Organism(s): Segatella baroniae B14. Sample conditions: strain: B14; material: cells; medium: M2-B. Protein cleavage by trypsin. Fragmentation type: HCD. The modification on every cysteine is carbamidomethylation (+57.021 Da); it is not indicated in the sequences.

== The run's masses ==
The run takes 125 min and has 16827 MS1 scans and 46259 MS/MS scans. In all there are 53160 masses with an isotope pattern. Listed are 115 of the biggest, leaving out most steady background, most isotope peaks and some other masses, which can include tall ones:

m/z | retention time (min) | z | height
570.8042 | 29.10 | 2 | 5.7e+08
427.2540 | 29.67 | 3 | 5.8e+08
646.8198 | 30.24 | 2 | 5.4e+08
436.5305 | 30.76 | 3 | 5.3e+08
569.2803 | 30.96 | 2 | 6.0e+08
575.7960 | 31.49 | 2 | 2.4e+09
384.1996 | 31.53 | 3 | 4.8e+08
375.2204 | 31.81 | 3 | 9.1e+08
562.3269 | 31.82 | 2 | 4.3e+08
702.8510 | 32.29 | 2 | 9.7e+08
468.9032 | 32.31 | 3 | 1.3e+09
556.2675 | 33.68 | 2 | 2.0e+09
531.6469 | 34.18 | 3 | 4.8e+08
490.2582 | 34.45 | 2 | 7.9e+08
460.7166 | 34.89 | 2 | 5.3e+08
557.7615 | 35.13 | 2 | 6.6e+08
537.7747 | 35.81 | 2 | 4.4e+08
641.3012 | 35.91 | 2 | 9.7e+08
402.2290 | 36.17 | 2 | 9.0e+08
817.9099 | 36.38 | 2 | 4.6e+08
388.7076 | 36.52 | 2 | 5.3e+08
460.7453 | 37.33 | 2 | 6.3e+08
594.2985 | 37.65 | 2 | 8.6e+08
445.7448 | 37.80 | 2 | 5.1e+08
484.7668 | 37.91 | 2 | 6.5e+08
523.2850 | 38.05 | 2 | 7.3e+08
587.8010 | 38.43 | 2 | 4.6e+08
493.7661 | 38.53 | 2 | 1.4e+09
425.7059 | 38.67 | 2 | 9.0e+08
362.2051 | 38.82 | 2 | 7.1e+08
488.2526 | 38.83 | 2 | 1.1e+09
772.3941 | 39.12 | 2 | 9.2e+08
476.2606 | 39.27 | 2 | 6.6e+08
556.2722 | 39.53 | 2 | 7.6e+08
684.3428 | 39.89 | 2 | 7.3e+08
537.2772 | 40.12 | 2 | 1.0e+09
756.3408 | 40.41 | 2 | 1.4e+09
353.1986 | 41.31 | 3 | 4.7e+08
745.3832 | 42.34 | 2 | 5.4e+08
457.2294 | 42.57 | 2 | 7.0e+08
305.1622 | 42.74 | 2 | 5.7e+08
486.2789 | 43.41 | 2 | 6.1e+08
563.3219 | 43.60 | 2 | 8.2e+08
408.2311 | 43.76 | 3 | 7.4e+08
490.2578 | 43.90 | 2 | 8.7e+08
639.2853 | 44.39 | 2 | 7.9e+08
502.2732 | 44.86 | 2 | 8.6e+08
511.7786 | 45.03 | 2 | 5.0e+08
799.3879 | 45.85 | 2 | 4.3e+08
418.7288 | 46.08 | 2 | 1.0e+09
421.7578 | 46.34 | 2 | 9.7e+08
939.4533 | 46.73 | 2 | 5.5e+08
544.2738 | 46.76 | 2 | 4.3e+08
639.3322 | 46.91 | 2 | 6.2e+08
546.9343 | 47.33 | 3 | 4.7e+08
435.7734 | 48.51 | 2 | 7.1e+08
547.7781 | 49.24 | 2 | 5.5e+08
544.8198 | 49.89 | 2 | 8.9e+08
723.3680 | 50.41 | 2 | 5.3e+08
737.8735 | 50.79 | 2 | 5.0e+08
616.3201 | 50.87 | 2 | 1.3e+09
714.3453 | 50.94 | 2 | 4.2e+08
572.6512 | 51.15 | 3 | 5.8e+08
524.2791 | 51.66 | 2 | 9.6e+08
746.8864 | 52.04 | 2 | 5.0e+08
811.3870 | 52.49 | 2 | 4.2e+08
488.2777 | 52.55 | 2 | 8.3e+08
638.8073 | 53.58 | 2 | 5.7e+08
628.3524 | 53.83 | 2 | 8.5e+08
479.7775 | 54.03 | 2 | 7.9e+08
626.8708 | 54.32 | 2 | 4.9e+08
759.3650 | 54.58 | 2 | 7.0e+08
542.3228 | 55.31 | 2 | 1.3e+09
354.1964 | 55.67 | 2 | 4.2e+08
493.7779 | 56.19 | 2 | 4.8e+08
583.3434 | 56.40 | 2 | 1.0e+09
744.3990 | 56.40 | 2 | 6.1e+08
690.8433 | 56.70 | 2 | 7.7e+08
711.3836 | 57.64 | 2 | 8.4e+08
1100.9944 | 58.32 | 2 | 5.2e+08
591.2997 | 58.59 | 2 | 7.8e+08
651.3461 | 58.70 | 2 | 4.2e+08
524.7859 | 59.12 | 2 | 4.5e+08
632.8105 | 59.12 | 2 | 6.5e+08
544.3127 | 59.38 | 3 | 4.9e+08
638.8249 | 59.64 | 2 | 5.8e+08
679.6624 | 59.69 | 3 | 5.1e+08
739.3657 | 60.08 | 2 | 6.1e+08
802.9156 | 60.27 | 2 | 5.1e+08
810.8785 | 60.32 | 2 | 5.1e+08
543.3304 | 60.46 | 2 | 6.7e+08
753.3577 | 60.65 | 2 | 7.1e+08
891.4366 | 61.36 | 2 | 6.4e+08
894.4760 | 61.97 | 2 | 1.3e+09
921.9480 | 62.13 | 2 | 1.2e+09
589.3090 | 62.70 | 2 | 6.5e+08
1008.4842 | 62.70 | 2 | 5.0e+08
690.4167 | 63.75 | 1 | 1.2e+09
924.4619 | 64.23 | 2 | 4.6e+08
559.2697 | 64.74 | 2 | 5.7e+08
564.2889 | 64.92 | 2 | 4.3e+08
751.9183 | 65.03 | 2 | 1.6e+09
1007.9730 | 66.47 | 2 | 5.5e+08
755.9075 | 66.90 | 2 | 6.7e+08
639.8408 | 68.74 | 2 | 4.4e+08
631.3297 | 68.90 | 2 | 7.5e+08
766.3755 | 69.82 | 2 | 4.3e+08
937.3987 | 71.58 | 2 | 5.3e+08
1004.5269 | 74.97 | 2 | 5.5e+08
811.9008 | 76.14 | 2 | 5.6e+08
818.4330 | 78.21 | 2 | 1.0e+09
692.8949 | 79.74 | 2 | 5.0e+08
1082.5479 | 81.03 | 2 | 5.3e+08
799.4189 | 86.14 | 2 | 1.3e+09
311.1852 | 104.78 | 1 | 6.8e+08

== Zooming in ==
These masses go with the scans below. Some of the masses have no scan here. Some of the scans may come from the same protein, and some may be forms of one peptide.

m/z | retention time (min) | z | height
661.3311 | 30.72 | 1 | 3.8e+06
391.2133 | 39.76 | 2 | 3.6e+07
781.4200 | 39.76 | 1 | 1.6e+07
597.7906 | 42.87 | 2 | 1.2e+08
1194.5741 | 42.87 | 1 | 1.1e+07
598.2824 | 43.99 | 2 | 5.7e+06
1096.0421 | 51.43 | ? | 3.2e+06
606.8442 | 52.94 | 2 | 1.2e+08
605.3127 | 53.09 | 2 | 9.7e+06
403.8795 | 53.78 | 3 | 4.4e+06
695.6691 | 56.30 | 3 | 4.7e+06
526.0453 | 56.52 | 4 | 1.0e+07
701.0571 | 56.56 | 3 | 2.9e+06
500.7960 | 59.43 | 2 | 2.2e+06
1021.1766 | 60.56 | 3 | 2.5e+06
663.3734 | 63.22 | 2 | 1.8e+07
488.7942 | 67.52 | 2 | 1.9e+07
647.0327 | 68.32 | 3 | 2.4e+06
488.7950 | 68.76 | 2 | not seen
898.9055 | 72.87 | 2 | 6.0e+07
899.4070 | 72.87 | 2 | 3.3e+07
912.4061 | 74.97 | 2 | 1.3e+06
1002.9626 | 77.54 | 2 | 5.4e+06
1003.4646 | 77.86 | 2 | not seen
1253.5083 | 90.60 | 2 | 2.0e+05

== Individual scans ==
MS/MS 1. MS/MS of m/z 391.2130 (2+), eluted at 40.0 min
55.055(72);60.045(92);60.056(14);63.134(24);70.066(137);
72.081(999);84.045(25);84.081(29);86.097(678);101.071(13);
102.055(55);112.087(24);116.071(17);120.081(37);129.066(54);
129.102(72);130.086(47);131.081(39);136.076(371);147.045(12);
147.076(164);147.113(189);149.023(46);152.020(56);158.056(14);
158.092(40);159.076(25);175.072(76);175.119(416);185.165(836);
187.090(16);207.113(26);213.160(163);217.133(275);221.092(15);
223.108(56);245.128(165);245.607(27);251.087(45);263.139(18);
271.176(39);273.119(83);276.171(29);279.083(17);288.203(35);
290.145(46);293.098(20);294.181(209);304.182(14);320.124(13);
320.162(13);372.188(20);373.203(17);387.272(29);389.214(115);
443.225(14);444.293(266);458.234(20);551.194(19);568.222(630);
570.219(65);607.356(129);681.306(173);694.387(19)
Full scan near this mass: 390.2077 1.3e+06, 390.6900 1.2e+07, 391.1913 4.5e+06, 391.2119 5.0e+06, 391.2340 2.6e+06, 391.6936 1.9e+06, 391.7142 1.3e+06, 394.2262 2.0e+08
Assigned peaks:
mz,ion
60.045,a1
72.081,imm(V)
86.097,imm(L/I)
112.087,imm(R-17)
136.076,imm(Y)
147.076,a2
158.092,y1-17
175.072,b2
175.119,y1
185.165,internal-VL-28
213.160,internal-VL
221.092,internal-YG
271.176,y2-17
288.203,y2
304.182,y5(2+)
320.124,b3-18
320.162,internal-YGV
387.272,y3
444.293,y4
607.356,y5
694.387,y6
Peptide matches:
#1 SSYGVLR - secure, 99%
Protein: dTDP-4-dehydrorhamnose 3,5-epimerase (rfbC_1, D8E098, Segatella baroniae)

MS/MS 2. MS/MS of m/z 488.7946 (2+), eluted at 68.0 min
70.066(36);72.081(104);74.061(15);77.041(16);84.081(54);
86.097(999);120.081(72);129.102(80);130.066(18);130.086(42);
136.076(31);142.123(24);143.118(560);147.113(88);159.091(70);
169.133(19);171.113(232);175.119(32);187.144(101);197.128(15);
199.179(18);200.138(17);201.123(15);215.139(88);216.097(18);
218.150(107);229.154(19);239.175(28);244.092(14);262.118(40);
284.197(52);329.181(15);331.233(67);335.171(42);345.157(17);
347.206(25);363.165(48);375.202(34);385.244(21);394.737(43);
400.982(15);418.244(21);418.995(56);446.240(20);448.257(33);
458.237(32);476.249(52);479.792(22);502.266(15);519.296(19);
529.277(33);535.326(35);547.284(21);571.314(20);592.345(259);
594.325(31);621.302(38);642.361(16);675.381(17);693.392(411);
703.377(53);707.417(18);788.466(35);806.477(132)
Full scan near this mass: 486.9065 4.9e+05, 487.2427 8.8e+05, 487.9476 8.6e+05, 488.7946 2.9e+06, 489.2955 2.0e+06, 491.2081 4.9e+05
Assigned peaks:
mz,ion
74.061,imm(T)
84.081,imm(K-17)
86.097,imm(L/I)
120.081,imm(F)
129.102,y1-18
130.086,y1-17
143.118,a2
147.113,y1
171.113,b2
187.144,internal-LT-28
197.128,internal-LT-18
200.138,y2-18
201.123,y2-17
215.139,internal-LT
216.097,internal-TGG
218.150,y2
262.118,internal-GGF
284.197,b3
329.181,internal-LTGG
331.233,y3
363.165,internal-TGGF
375.202,internal-GGFL
385.244,b4
394.737,y8-18(2+)
479.792,parent-18(2+)
535.326,y5
592.345,y6
675.381,y7-18
693.392,y7
788.466,y8-18
806.477,y8
Peptide matches:
#1 GLLTGGFLAK - secure, 99%
Protein: Putative lipoprotein (PBR_1499, D8DTR5, Segatella baroniae)

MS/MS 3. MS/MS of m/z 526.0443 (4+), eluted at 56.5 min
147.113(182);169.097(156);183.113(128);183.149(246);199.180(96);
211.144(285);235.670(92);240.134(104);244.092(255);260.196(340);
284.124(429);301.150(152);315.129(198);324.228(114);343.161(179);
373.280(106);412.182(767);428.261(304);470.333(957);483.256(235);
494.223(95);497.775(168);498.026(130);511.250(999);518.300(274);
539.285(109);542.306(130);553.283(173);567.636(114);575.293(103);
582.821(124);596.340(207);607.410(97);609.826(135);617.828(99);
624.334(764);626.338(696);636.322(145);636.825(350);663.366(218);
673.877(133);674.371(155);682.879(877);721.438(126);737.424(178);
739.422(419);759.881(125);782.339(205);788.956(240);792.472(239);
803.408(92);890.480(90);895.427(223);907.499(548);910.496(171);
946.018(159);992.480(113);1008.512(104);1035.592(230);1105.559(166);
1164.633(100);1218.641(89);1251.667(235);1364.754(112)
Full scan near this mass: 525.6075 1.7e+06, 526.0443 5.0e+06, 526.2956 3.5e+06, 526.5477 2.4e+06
Assigned peaks:
mz,ion
147.113,y1
169.097,internal-PA
183.149,a2
211.144,b2
235.670,y4(2+)
244.092,internal-DQ
260.196,y2
284.124,internal-PAD
315.129,internal-ADQ
324.228,internal-PLL
343.161,internal-DQV
373.280,y3
412.182,internal-PADQ
470.333,y4
497.775,y18(4+)
498.026,y18(4+) iso1
511.250,internal-PADQV
518.300,y9(2+)
582.821,y10(2+)
596.340,a6
617.828,y11-17(2+)
624.334,b6
626.338,y11(2+)
663.366,y18(3+)
673.877,y12-18(2+)
674.371,y12-17(2+)
682.879,y12(2+)
721.438,y6
737.424,b7
739.422,y13(2+)
788.956,y14(2+)
792.472,y7
890.480,y8-17
907.499,y8
910.496,y16(2+)
946.018,y17(2+)
1035.592,y9
1164.633,y10
1251.667,y11
1364.754,y12
Peptide matches:
#1 IPADQVILSEKDANHPLLK - secure, 99%
Protein: dTDP-4-dehydrorhamnose 3,5-epimerase (rfbC_1, D8E098, Segatella baroniae)

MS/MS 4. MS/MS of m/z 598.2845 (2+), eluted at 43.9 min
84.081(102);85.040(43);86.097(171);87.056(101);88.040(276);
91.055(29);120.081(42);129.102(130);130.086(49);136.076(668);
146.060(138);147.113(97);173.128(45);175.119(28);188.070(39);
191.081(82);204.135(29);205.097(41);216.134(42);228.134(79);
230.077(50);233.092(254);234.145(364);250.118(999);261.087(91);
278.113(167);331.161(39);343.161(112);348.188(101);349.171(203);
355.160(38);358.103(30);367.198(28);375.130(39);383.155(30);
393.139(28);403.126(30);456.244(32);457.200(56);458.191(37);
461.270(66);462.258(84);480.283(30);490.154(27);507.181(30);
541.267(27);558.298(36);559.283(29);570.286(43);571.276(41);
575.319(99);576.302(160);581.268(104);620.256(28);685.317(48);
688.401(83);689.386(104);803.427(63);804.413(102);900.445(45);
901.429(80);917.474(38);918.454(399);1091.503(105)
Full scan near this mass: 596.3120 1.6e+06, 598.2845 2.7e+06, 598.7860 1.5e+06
Assigned peaks:
mz,ion
84.081,imm(K-17)
86.097,imm(L/I)
87.056,a1
88.040,imm(D)
129.102,y1-18
130.086,y1-17
136.076,imm(Y)
147.113,y1
216.134,y2-18
228.134,internal-IN
230.077,internal-ND
234.145,y2
250.118,a2
261.087,b2-17
278.113,b2
331.161,y3-18
343.161,internal-NDI
349.171,y3
375.130,b3-17
393.139,internal-YND
456.244,internal-DINL
462.258,y4
490.154,b4-17
507.181,b4
541.267,y9(2+)
558.298,y5-18
559.283,y5-17
576.302,y5
620.256,b5
689.386,y6
804.413,y7
900.445,y8-18
901.429,y8-17
918.454,y8
Peptide matches:
#1 NYNDINLN[+0.9840]SK - probable, 90%
#2 NYNDIN[+0.9840]LNSK - outside chance, 5%
Protein: Putative lipoprotein (PBR_1499, D8DTR5, Segatella baroniae)

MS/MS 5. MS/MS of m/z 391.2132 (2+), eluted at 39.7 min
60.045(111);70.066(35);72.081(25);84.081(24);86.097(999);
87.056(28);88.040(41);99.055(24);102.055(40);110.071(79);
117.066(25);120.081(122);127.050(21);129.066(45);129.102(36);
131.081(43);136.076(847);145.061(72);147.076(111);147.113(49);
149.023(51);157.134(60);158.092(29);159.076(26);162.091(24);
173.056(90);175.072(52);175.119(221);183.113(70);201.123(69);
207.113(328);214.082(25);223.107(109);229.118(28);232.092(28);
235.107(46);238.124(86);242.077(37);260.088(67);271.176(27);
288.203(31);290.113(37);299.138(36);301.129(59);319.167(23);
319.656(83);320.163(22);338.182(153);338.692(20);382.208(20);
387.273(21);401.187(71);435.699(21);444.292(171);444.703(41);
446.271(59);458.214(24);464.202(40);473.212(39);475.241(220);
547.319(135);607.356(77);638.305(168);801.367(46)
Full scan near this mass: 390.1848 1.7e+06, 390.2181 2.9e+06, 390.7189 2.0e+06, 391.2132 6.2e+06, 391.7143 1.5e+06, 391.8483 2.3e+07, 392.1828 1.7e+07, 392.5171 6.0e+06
The same precursor as scan 1 and at about the same time. Recurring here: scan 1's b2, y1, y2, y3, y4 and y5.
Assigned peaks:
mz,ion
60.045,a1
72.081,imm(V)
86.097,imm(L/I)
136.076,imm(Y)
147.076,a2
158.092,y1-17
175.072,b2
175.119,y1
271.176,y2-17
288.203,y2
320.163,internal-YGV
338.692,y6-18(2+)
382.208,parent-18(2+)
387.273,y3
444.292,y4
607.356,y5
Peptide matches:
#1 SSYGVLR - secure, 99%
Protein: dTDP-4-dehydrorhamnose 3,5-epimerase (rfbC_1, D8E098, Segatella baroniae)

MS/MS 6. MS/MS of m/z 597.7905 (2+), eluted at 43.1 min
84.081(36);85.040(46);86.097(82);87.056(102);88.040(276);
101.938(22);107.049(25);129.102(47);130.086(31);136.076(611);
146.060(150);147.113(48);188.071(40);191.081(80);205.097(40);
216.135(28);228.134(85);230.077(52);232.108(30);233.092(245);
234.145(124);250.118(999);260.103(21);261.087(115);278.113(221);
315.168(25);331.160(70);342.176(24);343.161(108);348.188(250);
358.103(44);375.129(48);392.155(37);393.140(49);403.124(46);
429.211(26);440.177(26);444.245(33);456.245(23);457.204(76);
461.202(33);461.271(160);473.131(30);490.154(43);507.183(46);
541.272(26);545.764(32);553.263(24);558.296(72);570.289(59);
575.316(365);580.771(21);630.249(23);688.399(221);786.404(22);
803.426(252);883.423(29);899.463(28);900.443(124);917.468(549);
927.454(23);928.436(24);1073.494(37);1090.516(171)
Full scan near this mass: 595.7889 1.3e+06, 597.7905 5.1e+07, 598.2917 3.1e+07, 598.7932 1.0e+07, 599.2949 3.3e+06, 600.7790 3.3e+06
Against scan 4, this peptide measures about 0.99 Da lighter. Recurring here: scan 4's b2, b4, y1 and y2. Moved by the same mass: scan 4's y3 to 348.188, y4 to 461.271, y5 to 575.316, y6 to 688.399, y7 to 803.426.
Assigned peaks:
mz,ion
84.081,imm(K-17)
86.097,imm(L/I)
87.056,a1
88.040,imm(D)
129.102,y1-18
130.086,y1-17
136.076,imm(Y)
147.113,y1
216.135,y2-18
228.134,internal-IN
230.077,internal-ND
234.145,y2
250.118,a2
260.103,b2-18
261.087,b2-17
278.113,b2
315.168,internal-LNS
331.160,y3-17
342.176,internal-NLN
343.161,internal-NDI
348.188,y3
375.129,b3-17
392.155,b3
393.140,internal-YND
429.211,internal-NLNS
444.245,y4-17
456.245,internal-DINL
457.204,internal-NDIN
461.271,y4
490.154,b4-17
507.183,b4
575.316,y5
688.399,y6
786.404,y7-17
803.426,y7
899.463,y8-18
900.443,y8-17
917.468,y8
Peptide matches:
#1 NYNDINLNSK - secure, 99%
Protein: Putative lipoprotein (PBR_1499, D8DTR5, Segatella baroniae)

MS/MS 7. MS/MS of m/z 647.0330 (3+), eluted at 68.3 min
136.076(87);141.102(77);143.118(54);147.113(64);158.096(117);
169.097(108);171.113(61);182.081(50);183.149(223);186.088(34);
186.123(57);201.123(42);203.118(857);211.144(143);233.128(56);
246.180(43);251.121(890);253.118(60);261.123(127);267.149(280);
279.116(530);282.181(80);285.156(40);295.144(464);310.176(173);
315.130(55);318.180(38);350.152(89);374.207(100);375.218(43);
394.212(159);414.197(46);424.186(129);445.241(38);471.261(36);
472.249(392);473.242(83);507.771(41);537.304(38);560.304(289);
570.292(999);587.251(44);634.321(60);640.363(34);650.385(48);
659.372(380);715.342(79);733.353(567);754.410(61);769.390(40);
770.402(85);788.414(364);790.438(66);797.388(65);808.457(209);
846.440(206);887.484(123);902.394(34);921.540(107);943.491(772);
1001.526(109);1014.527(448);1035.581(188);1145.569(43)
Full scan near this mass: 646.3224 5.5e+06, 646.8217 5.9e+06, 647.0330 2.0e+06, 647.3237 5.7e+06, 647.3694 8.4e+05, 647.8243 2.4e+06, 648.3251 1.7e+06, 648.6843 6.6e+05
Assigned peaks: no assignments
Peptide matches: none found
Seems to contain ions of: FMAPIYPYYK, charge 2, m/z 646.82; its peaks: y1 147.113, b2 279.116, y2 310.176, b3 350.152, y3 473.242, y4 570.292, y5 733.353, y6 846.440, y7 943.491, y8 1014.527, y9 1145.569

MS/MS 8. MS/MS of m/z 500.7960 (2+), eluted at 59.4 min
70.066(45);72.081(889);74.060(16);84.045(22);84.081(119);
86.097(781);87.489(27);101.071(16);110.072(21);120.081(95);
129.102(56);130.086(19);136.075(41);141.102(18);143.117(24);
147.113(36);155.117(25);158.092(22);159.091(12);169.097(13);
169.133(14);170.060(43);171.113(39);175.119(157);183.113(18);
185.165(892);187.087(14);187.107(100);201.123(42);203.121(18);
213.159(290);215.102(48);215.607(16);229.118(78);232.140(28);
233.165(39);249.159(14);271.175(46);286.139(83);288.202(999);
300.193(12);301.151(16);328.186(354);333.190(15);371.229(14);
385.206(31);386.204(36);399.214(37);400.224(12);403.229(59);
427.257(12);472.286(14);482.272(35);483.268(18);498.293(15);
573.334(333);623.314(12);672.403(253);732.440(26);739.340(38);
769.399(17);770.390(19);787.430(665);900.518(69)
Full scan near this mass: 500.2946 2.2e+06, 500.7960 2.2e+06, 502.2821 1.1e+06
Assigned peaks:
mz,ion
72.081,imm(V)
86.097,imm(L/I)
143.117,internal-VA-28
158.092,y1-17
171.113,internal-VA
175.119,y1
185.165,a2
187.107,internal-DV-28
201.123,internal-LD-28
213.159,b2
215.102,internal-DV
229.118,internal-LD
271.175,y2-17
286.139,internal-DVA
288.202,y2
300.193,a3
328.186,b3
385.206,internal-DVAV
386.204,y3-17
403.229,y3
427.257,b4
498.293,b5
573.334,y5
672.403,y6
787.430,y7
900.518,y8
Peptide matches:
#1 VLDVAVDIR selected as M+1 - secure, 99%
Protein: dTDP-4-dehydrorhamnose 3,5-epimerase (rfbC_1, D8E098, Segatella baroniae)

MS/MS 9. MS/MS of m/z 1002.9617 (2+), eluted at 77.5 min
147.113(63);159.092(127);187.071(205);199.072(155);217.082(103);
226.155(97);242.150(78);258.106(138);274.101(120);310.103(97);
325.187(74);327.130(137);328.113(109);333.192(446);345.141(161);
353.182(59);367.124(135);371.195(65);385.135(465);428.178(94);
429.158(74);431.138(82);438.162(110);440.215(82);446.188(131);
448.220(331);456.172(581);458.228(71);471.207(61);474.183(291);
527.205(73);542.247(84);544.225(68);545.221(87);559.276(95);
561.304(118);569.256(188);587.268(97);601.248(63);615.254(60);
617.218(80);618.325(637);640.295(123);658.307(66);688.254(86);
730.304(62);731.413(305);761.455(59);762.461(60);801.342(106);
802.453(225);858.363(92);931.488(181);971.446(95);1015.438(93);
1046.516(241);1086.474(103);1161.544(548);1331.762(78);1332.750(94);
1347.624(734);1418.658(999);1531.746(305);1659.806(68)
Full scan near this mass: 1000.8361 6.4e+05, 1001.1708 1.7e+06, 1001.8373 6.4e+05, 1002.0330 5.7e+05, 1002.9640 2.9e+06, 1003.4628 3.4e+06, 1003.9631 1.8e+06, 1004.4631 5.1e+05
Assigned peaks:
mz,ion
147.113,y1
159.092,imm(W)
187.071,internal-EG
199.072,b2-18
217.082,b2
242.150,internal-GAI
274.101,internal-SEG
328.113,b3-18
333.192,y2
345.141,internal-SEGA
371.195,internal-EGAI
385.135,b4-18
431.138,internal-DDEA
446.188,a5
448.220,y3
456.172,b5-18
474.183,b5
559.276,a6
561.304,y4
569.256,b6-18
587.268,b6
618.325,y5
640.295,b7-18
658.307,b7
731.413,y6
802.453,y7
931.488,y8
1046.516,y9
1161.544,y10
1347.624,y11
1418.658,y12
1531.746,y13
1659.806,y15
Peptide matches:
#1 ESEGAIAWDDEALGIDWK - secure, 99%
Protein: dTDP-4-dehydrorhamnose 3,5-epimerase (rfbC_1, D8E098, Segatella baroniae)

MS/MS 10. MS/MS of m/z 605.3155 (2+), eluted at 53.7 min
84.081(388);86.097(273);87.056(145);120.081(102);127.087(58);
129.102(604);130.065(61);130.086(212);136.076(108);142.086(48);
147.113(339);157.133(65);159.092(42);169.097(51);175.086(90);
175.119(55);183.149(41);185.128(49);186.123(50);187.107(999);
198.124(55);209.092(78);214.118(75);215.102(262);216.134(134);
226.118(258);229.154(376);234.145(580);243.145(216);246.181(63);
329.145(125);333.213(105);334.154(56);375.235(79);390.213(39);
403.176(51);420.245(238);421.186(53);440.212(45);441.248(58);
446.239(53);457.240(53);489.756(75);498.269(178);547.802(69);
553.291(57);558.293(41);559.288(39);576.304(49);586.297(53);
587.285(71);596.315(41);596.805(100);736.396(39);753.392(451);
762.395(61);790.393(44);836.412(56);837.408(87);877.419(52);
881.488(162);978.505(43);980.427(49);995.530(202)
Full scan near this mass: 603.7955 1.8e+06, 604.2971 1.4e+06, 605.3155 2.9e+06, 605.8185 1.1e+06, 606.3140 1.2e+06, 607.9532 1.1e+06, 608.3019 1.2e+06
Assigned peaks:
mz,ion
84.081,imm(K-17)
87.056,imm(N)
120.081,imm(F)
129.102,y1-18
130.086,y1-17
147.113,y1
159.092,imm(W)
186.123,internal-VN-28
187.107,a2
214.118,internal-VN
215.102,b2
216.134,y2-18
234.145,y2
243.145,internal-NK
329.145,b3
333.213,y3
334.154,internal-FW
390.213,internal-NKF
403.176,internal-FWS-18
420.245,y4
421.186,internal-FWS
440.212,b4-17
441.248,y7(2+)
457.240,b4
489.756,y8-17(2+)
498.269,y8(2+)
547.802,y9(2+)
586.297,b5-18
587.285,b5-17
596.315,parent-18(2+)
596.805,parent-17(2+)
753.392,y6
762.395,a6
790.393,b6
877.419,b7
881.488,y7
978.505,y8-17
995.530,y8
Peptide matches:
#1 DVNKFWSVSK - secure, 99%
Protein: Putative lipoprotein (PBR_1499, D8DTR5, Segatella baroniae)

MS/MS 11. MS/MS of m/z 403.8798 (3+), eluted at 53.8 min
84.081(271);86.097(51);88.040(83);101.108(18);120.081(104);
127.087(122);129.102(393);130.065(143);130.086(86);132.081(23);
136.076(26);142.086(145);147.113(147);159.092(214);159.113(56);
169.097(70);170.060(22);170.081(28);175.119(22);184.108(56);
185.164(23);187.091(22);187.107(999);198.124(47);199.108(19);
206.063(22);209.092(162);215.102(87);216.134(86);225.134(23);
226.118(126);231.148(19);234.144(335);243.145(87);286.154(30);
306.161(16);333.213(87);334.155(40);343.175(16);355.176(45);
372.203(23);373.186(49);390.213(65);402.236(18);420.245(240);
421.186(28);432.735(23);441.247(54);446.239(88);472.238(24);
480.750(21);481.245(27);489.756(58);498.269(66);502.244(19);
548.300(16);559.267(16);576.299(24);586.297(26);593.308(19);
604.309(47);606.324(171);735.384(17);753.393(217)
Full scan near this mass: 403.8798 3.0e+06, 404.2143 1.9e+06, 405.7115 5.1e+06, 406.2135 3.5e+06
The same neutral mass as scan 10, in a different charge state and at about the same time. Recurring here: scan 10's b2, y1, y2, y3, y4, y6, y7(2+) and y8(2+).
Assigned peaks:
mz,ion
84.081,imm(K-17)
88.040,a1
101.108,imm(K)
120.081,imm(F)
129.102,y1-18
130.086,y1-17
147.113,y1
159.092,imm(W)
187.107,a2
215.102,b2
216.134,y2-18
234.144,y2
243.145,internal-NK
306.161,internal-FW-28
333.213,y3
334.155,internal-FW
355.176,internal-WSV-18
373.186,internal-WSV
390.213,internal-NKF
402.236,y4-18
420.245,y4
421.186,internal-FWS
432.735,y7-17(2+)
441.247,y7(2+)
489.756,y8-17(2+)
498.269,y8(2+)
586.297,b5-18
604.309,b5
606.324,y5
735.384,y6-18
753.393,y6
Peptide matches:
#1 DVNKFWSVSK - secure, 99%
Protein: Putative lipoprotein (PBR_1499, D8DTR5, Segatella baroniae)

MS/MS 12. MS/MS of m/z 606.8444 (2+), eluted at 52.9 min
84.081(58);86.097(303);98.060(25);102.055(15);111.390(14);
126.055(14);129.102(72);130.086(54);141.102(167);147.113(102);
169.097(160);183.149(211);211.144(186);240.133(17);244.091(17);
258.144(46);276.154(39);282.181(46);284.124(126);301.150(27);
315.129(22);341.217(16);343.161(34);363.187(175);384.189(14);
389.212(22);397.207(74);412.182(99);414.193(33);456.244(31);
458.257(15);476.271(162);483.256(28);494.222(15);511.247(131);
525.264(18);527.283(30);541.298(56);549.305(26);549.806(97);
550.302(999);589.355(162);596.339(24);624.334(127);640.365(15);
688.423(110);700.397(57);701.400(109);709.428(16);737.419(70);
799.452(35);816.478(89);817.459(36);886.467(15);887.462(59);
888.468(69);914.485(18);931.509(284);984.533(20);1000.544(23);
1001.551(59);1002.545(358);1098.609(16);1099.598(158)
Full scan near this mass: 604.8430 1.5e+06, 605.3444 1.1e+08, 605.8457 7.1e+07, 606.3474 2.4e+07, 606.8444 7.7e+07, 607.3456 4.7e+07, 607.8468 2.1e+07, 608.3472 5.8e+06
Compared with scan 3, the neutral mass is about 888.47 Da lighter. Recurring here: scan 3's b2, b6, b7 and y1. Moved by the same mass: scan 3's y10 to 276.154 (y2 here), y11 to 363.187 (y3 here), y12 to 476.271 (y4 here).
Assigned peaks:
mz,ion
84.081,imm(K-17)
86.097,imm(L/I)
102.055,imm(E)
129.102,y1-18
130.086,y1-17
141.102,internal-PA-28
147.113,y1
169.097,internal-PA
183.149,a2
211.144,b2
244.091,internal-DQ
258.144,y2-18
276.154,y2
282.181,b3
284.124,internal-PAD
315.129,internal-ADQ
341.217,internal-QVI
343.161,internal-DQV
363.187,y3
397.207,b4
412.182,internal-PADQ
456.244,internal-DQVI
458.257,y4-18
476.271,y4
511.247,internal-PADQV
525.264,b5
541.298,y10-18(2+)
550.302,y10(2+)
589.355,y5
596.339,a6
624.334,b6
688.423,y6
709.428,a7
737.419,b7
799.452,y7-17
816.478,y7
914.485,y8-17
931.509,y8
984.533,y9-18
1002.545,y9
1099.598,y10
Peptide matches:
#1 IPADQVILSEK - secure, 99%
Protein: dTDP-4-dehydrorhamnose 3,5-epimerase (rfbC_1, D8E098, Segatella baroniae)

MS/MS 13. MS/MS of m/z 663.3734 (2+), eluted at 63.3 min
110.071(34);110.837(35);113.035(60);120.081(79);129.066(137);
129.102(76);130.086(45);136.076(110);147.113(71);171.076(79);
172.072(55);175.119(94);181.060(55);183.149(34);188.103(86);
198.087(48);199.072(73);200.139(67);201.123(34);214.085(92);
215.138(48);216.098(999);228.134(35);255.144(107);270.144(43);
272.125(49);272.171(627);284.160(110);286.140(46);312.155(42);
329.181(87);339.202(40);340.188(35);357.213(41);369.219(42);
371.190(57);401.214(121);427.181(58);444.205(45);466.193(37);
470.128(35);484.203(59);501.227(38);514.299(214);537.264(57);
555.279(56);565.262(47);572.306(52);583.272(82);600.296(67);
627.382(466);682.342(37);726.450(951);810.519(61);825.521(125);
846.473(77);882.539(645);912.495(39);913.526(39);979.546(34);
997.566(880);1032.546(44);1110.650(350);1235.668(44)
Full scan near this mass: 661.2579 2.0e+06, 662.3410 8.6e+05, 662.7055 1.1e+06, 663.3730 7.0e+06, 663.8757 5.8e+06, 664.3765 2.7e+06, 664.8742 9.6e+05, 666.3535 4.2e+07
Assigned peaks:
mz,ion
175.119,y1
188.103,a2
198.087,b2-18
199.072,b2-17
200.139,internal-NI-28
216.098,b2
228.134,internal-NI
255.144,y2-17
272.125,internal-DGV
272.171,y2
286.140,internal-IDG
312.155,b3-17
329.181,b3
340.188,internal-IEP
371.190,internal-DGVV
401.214,y3
427.181,b4-17
444.205,b4
484.203,b5-17
501.227,b5
514.299,y4
572.306,a6
583.272,b6-17
600.296,b6
627.382,y5
682.342,b7-17
726.450,y6
825.521,y7
882.539,y8
997.566,y9
1110.650,y10
Peptide matches:
#1 TNIDGVVIIEPR - secure, 99%
Protein: dTDP-4-dehydrorhamnose 3,5-epimerase (rfbC_1, D8E098, Segatella baroniae)

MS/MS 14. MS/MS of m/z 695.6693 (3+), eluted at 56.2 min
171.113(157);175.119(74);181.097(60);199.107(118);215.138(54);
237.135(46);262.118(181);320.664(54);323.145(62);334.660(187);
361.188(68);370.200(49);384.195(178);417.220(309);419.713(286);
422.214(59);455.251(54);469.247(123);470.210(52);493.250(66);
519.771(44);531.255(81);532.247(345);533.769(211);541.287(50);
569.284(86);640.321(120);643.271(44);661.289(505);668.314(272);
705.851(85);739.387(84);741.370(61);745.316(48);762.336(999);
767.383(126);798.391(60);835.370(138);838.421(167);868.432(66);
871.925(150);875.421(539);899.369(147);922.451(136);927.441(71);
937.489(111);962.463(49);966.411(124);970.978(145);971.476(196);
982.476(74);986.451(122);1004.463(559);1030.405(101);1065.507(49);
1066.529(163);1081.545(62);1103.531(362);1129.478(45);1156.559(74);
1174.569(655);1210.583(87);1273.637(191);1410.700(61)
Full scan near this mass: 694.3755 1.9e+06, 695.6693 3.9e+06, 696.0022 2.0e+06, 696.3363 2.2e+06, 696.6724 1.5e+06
Assigned peaks:
mz,ion
171.113,internal-VA
175.119,y1
181.097,internal-PT-18
199.107,internal-PT
215.138,internal-LT
237.135,internal-HV
323.145,internal-GQH
417.220,y3
422.214,internal-GQHV
531.255,internal-PTFGQ
532.247,y4
661.289,y5
668.314,internal-PTFGQH
705.851,y12(2+)
745.316,y6-17
762.336,y6
798.391,y14(2+)
871.925,y15(2+)
875.421,y7
922.451,y16(2+)
962.463,y17-17(2+)
970.978,y17(2+)
971.476,y17(2+) iso1
982.476,b10
986.451,y8-18
1004.463,y8
1081.545,b11
1103.531,y9
1156.559,y10-18
1174.569,y10
1210.583,b12
1273.637,y11
1410.700,y12
Peptide matches:
#1 GSPTFGQHVAVELTEDNQR - secure, 99%
Protein: dTDP-4-dehydrorhamnose 3,5-epimerase (rfbC_1, D8E098, Segatella baroniae)
Another precursor seems to contribute: FNVMGMSTNSM[+15.9949]R, charge 2, m/z 695.80; its peaks: b2 262.118, b3 361.188, y8 899.369, y9 1030.405, y10 1129.478

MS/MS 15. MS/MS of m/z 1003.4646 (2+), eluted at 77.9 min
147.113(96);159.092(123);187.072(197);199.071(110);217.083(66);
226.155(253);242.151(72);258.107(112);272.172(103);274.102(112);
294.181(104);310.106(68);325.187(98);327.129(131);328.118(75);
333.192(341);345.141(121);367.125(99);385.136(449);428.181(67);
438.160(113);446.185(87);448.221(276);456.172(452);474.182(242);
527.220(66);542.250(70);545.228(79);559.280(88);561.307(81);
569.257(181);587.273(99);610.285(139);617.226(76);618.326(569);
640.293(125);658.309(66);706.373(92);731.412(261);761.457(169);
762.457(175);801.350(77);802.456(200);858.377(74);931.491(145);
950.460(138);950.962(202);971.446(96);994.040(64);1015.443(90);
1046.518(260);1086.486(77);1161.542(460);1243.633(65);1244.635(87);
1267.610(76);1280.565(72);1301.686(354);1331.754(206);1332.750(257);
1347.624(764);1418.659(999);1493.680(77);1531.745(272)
Assigned peaks:
mz,ion
147.113,y1
159.092,imm(W)
187.072,internal-EG
199.071,b2-18
217.083,b2
242.151,internal-GAI
258.107,internal-EGA
328.118,b3-18
333.192,y2
345.141,internal-SEGA
385.136,b4-18
448.221,y3
456.172,b5-18
474.182,b5
561.307,y4
569.257,b6-18
587.273,b6
618.326,y5
640.293,b7-18
658.309,b7
731.412,y6
802.456,y7
931.491,y8
1046.518,y9
1161.542,y10
1347.624,y11
1418.659,y12
1531.745,y13
Peptide matches:
#1 ESEGAIAWDDEALGIDWK selected as M+1 - secure, 99%
Protein: dTDP-4-dehydrorhamnose 3,5-epimerase (rfbC_1, D8E098, Segatella baroniae)

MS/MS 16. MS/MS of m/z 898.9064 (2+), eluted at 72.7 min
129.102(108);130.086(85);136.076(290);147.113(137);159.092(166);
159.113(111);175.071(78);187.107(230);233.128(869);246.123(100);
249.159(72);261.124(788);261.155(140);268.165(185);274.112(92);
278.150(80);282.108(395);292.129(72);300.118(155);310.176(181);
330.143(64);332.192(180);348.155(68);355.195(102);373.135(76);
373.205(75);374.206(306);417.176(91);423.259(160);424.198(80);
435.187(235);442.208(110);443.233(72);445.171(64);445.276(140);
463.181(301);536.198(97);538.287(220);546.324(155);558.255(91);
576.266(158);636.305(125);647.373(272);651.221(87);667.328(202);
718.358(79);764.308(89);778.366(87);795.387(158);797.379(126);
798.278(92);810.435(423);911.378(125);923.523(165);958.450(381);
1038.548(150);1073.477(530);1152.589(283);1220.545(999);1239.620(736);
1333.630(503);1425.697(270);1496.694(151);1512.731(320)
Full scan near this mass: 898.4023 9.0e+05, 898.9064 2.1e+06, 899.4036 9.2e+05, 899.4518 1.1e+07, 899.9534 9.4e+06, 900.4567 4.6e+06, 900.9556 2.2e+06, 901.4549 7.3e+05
Assigned peaks:
mz,ion
129.102,y1-18
130.086,y1-17
136.076,imm(Y)
147.113,y1
175.071,a2
233.128,internal-PY-28
261.124,internal-PY
282.108,b3-18
292.129,internal-YQ
300.118,b3
310.176,y2
330.143,internal-SPY-18
348.155,internal-SPY
373.135,internal-QED
374.206,internal-PYL
423.259,y3
435.187,a4
445.171,b4-18
463.181,b4
536.198,internal-DYQE
538.287,y4
558.255,b5-18
576.266,b5
636.305,internal-PYLFD
667.328,y5
778.366,y6-17
795.387,y6
797.379,y12(2+)
958.450,y7
1073.477,y8
1220.545,y9
1333.630,y10
1496.694,y11
Peptide matches:
#1 DSPYLFDYQEDLYK selected as M+1 - secure, 99%
Protein: dTDP-4-dehydrorhamnose 3,5-epimerase (rfbC_1, D8E098, Segatella baroniae)

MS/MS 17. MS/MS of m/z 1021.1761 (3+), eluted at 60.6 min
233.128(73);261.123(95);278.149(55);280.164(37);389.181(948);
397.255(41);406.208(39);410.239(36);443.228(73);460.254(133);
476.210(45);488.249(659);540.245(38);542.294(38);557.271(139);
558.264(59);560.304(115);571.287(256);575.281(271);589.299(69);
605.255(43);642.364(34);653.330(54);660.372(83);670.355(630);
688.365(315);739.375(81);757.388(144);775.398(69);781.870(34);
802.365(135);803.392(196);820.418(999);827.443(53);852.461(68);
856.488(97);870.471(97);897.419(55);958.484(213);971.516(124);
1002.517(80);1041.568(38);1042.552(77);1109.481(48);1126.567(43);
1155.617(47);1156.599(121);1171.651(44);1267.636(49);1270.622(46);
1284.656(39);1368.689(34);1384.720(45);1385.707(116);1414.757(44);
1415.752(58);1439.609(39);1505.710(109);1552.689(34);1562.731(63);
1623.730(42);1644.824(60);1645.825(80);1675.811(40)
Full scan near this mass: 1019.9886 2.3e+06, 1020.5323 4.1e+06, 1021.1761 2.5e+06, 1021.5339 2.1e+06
Assigned peaks:
mz,ion
397.255,y3
781.870,b14(2+)
827.443,b7
856.488,y8
958.484,b8
971.516,y9
1042.552,y10
1126.567,b10
1156.599,y11
1267.636,y12-17
1270.622,b12
1284.656,y12
1385.707,y13
1562.731,b14
1675.811,b15
Peptide matches:
#1 KPQIMTQMPAGSYEITQNAN[+0.9840]GTSTLHIK selected as M+1 - probable, 90%
Protein: Putative lipoprotein (PBR_1499, D8DTR5, Segatella baroniae)

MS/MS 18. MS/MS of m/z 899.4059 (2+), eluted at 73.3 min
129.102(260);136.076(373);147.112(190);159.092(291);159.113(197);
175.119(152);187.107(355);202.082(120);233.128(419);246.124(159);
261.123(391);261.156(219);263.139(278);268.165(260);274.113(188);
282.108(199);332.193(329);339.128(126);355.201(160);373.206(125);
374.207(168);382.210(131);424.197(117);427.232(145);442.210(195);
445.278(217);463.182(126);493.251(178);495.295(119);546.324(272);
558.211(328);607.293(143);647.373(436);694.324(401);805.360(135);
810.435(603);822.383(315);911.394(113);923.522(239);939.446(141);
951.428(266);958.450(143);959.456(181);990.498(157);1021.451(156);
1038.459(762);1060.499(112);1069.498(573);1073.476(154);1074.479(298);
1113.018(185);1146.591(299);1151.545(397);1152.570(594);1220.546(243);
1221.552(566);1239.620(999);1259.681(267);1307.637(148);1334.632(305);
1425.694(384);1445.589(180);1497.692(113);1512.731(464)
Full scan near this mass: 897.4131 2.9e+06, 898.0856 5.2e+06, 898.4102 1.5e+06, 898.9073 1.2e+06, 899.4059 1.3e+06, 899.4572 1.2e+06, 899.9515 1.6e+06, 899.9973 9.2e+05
Assigned peaks:
mz,ion
129.102,y1-18
136.076,imm(Y)
147.112,y1
282.108,b3-18
463.182,b4
958.450,y7
959.456,y7 iso1
1073.476,y8
1074.479,y8 iso1
1220.546,y9
1221.552,y9 iso1
Peptide matches:
#1 DSPYLFDYQEDLYK selected as M+2 - probable, 90%
Protein: dTDP-4-dehydrorhamnose 3,5-epimerase (rfbC_1, D8E098, Segatella baroniae)

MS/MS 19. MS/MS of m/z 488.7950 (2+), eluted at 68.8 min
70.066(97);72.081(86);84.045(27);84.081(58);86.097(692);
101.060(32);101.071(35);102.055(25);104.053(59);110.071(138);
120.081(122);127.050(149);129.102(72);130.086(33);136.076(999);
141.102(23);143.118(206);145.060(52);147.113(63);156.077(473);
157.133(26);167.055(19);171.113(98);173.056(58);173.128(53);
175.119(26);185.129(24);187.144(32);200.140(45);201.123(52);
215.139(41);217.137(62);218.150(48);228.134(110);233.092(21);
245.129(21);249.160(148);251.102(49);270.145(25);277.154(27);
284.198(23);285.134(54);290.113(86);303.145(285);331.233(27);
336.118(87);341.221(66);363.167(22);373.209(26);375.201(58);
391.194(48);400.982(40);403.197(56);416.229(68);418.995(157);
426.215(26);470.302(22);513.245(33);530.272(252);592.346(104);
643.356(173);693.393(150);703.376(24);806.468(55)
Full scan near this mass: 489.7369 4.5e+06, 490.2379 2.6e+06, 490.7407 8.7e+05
Same precursor as scan 2. The peaks in common include scan 2's b2, b3, y1, y2, y3, y6 and y7.
Assigned peaks:
mz,ion
84.081,imm(K-17)
86.097,imm(L/I)
120.081,imm(F)
129.102,y1-18
130.086,y1-17
143.118,a2
147.113,y1
171.113,b2
200.140,y2-18
201.123,y2-17
218.150,y2
284.198,b3
331.233,y3
363.167,internal-TGGF
375.201,internal-GGFL
592.346,y6
693.393,y7
Peptide matches:
#1 GLLTGGFLAK - secure, 99%
Protein: Putative lipoprotein (PBR_1499, D8DTR5, Segatella baroniae)

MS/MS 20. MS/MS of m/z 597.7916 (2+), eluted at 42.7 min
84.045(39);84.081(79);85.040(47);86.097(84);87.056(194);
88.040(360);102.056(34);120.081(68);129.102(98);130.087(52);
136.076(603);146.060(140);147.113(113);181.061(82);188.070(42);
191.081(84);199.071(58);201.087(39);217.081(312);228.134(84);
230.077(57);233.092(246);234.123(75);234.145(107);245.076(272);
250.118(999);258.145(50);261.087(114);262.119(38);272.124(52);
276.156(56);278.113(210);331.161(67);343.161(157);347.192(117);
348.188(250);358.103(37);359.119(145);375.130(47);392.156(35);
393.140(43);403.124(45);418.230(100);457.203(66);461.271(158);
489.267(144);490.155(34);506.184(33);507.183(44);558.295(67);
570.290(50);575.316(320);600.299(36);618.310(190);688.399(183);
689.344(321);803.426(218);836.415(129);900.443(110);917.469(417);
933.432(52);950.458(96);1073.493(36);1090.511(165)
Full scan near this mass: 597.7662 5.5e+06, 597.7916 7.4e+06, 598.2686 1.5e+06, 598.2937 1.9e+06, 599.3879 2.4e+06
Same precursor as scan 6 and at about the same time. Recurring here: scan 6's y1, y2, y3, y4, y5, y6, y7 and y8.
Assigned peaks:
mz,ion
84.081,imm(K-17)
86.097,imm(L/I)
87.056,a1
88.040,imm(D)
129.102,y1-18
130.087,y1-17
136.076,imm(Y)
147.113,y1
228.134,internal-IN
230.077,internal-ND
234.145,y2
250.118,a2
261.087,b2-17
278.113,b2
331.161,y3-17
343.161,internal-NDI
348.188,y3
375.130,b3-17
392.156,b3
393.140,internal-YND
457.203,internal-NDIN
461.271,y4
490.155,b4-17
507.183,b4
575.316,y5
688.399,y6
803.426,y7
900.443,y8-17
917.469,y8
Peptide matches:
#1 NYNDINLNSK - secure, 99%
Protein: Putative lipoprotein (PBR_1499, D8DTR5, Segatella baroniae)
Another precursor seems to contribute: DENFAEAAAEK, charge 2, m/z 597.77; its peaks: b2 245.076, y2 276.156, y3 347.192, b3 359.119, y4 418.230, y5 489.267, y6 618.310, y7 689.344, y8 836.415, y9 950.458

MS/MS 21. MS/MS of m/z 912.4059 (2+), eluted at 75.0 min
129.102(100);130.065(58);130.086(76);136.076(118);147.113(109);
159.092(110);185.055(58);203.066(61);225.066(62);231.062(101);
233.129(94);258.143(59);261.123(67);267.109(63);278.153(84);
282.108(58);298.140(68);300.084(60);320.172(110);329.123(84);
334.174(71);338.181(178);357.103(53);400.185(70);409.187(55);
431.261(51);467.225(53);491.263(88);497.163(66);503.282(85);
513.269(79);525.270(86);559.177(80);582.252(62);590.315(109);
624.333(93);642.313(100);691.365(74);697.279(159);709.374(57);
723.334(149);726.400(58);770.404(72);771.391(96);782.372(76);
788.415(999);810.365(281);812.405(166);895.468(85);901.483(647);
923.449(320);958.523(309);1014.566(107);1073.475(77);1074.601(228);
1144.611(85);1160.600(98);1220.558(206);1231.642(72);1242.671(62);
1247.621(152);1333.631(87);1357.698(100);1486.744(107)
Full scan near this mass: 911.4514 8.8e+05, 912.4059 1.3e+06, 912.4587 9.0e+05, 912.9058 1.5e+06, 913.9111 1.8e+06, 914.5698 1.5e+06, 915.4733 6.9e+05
Assigned peaks: no assignments
Peptide matches: not identified

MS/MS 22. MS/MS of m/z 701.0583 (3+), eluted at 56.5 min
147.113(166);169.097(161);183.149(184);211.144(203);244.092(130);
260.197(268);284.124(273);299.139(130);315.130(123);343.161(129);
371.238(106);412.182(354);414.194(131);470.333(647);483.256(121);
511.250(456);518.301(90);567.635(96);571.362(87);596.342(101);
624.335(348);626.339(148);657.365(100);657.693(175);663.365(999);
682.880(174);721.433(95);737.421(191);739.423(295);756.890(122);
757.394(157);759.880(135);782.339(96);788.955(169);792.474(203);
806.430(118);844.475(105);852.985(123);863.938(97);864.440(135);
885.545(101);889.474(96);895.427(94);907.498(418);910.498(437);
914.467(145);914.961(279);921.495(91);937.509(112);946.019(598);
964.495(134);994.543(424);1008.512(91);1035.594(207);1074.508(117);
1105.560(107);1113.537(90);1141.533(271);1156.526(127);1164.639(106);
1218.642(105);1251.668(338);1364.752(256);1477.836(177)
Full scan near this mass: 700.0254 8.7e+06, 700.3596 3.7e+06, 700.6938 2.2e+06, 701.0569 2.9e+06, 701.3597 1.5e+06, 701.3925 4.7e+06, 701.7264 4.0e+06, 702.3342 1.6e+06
Same neutral mass as scan 3, in a different charge state and at about the same time. The peaks in common include that scan's y11(2+), y12, y12(2+), y13(2+), y14(2+), y16(2+), y17(2+) and y18(3+).
Assigned peaks:
mz,ion
147.113,y1
169.097,internal-PA
183.149,a2
211.144,b2
244.092,internal-DQ
260.197,y2
284.124,internal-PAD
315.130,internal-ADQ
343.161,internal-DQV
412.182,internal-PADQ
470.333,y4
511.250,internal-PADQV
518.301,y9(2+)
596.342,a6
624.335,b6
626.339,y11(2+)
663.365,y18(3+)
682.880,y12(2+)
721.433,y6
737.421,b7
739.423,y13(2+)
788.955,y14(2+)
792.474,y7
844.475,y15-17(2+)
852.985,y15(2+)
907.498,y8
910.498,y16(2+)
921.495,b17(2+)
937.509,y17-17(2+)
946.019,y17(2+)
994.543,y18(2+)
1035.594,y9
1164.639,y10
1251.668,y11
1364.752,y12
1477.836,y13
Peptide matches:
#1 IPADQVILSEKDANHPLLK - secure, 99%
Protein: dTDP-4-dehydrorhamnose 3,5-epimerase (rfbC_1, D8E098, Segatella baroniae)

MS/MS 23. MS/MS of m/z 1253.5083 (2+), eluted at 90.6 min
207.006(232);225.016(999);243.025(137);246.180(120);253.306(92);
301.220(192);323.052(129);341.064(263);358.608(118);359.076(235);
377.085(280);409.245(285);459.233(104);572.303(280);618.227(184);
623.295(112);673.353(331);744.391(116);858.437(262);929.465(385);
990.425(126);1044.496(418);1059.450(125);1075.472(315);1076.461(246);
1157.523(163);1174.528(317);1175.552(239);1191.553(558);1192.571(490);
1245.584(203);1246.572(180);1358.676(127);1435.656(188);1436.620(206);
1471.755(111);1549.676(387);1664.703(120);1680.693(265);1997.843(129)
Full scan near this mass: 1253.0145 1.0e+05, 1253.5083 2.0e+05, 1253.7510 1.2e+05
Assigned peaks: no assignments
Peptide matches: no peptide assigned

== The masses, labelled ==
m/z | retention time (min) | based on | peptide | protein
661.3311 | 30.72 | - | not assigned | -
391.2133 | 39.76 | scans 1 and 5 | SSYGVLR | dTDP-4-dehydrorhamnose 3,5-epimerase (D8E098)
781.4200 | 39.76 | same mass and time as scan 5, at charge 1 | SSYGVLR | dTDP-4-dehydrorhamnose 3,5-epimerase (D8E098)
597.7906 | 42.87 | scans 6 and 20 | NYNDINLNSK | Putative lipoprotein (D8DTR5)
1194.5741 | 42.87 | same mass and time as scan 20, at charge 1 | NYNDINLNSK | Putative lipoprotein (D8DTR5)
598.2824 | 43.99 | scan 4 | NYNDINLN[+0.9840]SK (site uncertain) | Putative lipoprotein (D8DTR5)
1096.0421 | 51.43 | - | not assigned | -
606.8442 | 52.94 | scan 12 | IPADQVILSEK | dTDP-4-dehydrorhamnose 3,5-epimerase (D8E098)
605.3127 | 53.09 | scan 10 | DVNKFWSVSK | Putative lipoprotein (D8DTR5)
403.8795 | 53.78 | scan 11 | DVNKFWSVSK | Putative lipoprotein (D8DTR5)
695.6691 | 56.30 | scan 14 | GSPTFGQHVAVELTEDNQR | dTDP-4-dehydrorhamnose 3,5-epimerase (D8E098)
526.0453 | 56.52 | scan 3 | IPADQVILSEKDANHPLLK | dTDP-4-dehydrorhamnose 3,5-epimerase (D8E098)
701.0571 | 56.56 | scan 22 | IPADQVILSEKDANHPLLK | dTDP-4-dehydrorhamnose 3,5-epimerase (D8E098)
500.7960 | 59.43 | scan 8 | VLDVAVDIR selected as M+1 | dTDP-4-dehydrorhamnose 3,5-epimerase (D8E098)
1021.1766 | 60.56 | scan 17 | KPQIMTQMPAGSYEITQNAN[+0.9840]GTSTLHIK selected as M+1 | Putative lipoprotein (D8DTR5)
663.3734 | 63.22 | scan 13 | TNIDGVVIIEPR | dTDP-4-dehydrorhamnose 3,5-epimerase (D8E098)
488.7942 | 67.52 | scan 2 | GLLTGGFLAK | Putative lipoprotein (D8DTR5)
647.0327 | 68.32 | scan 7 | not assigned | -
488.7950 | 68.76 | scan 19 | GLLTGGFLAK | Putative lipoprotein (D8DTR5)
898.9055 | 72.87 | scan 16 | DSPYLFDYQEDLYK selected as M+1 | dTDP-4-dehydrorhamnose 3,5-epimerase (D8E098)
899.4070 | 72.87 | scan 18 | DSPYLFDYQEDLYK selected as M+2 | dTDP-4-dehydrorhamnose 3,5-epimerase (D8E098)
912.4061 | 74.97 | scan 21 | not assigned | -
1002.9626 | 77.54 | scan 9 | ESEGAIAWDDEALGIDWK | dTDP-4-dehydrorhamnose 3,5-epimerase (D8E098)
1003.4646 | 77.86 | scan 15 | ESEGAIAWDDEALGIDWK selected as M+1 | dTDP-4-dehydrorhamnose 3,5-epimerase (D8E098)
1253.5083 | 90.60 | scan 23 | not assigned | -

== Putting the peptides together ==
- Scans 1, 3, 5, 8, 9, 12, 13, 14, 15, 16, 18 and 22: 8 peptides of dTDP-4-dehydrorhamnose 3,5-epimerase (rfbC_1, D8E098, Segatella baroniae). These scans cover residues 6-17, 52-58, 80-88, 90-108 and 140-190 of its 190 residues.
- Scans 2, 4, 6, 10, 11, 17, 19 and 20: 4 peptides of Putative lipoprotein (PBR_1499, D8DTR5, Segatella baroniae). These scans cover residues 208-217 and 237-284 of its 290 residues.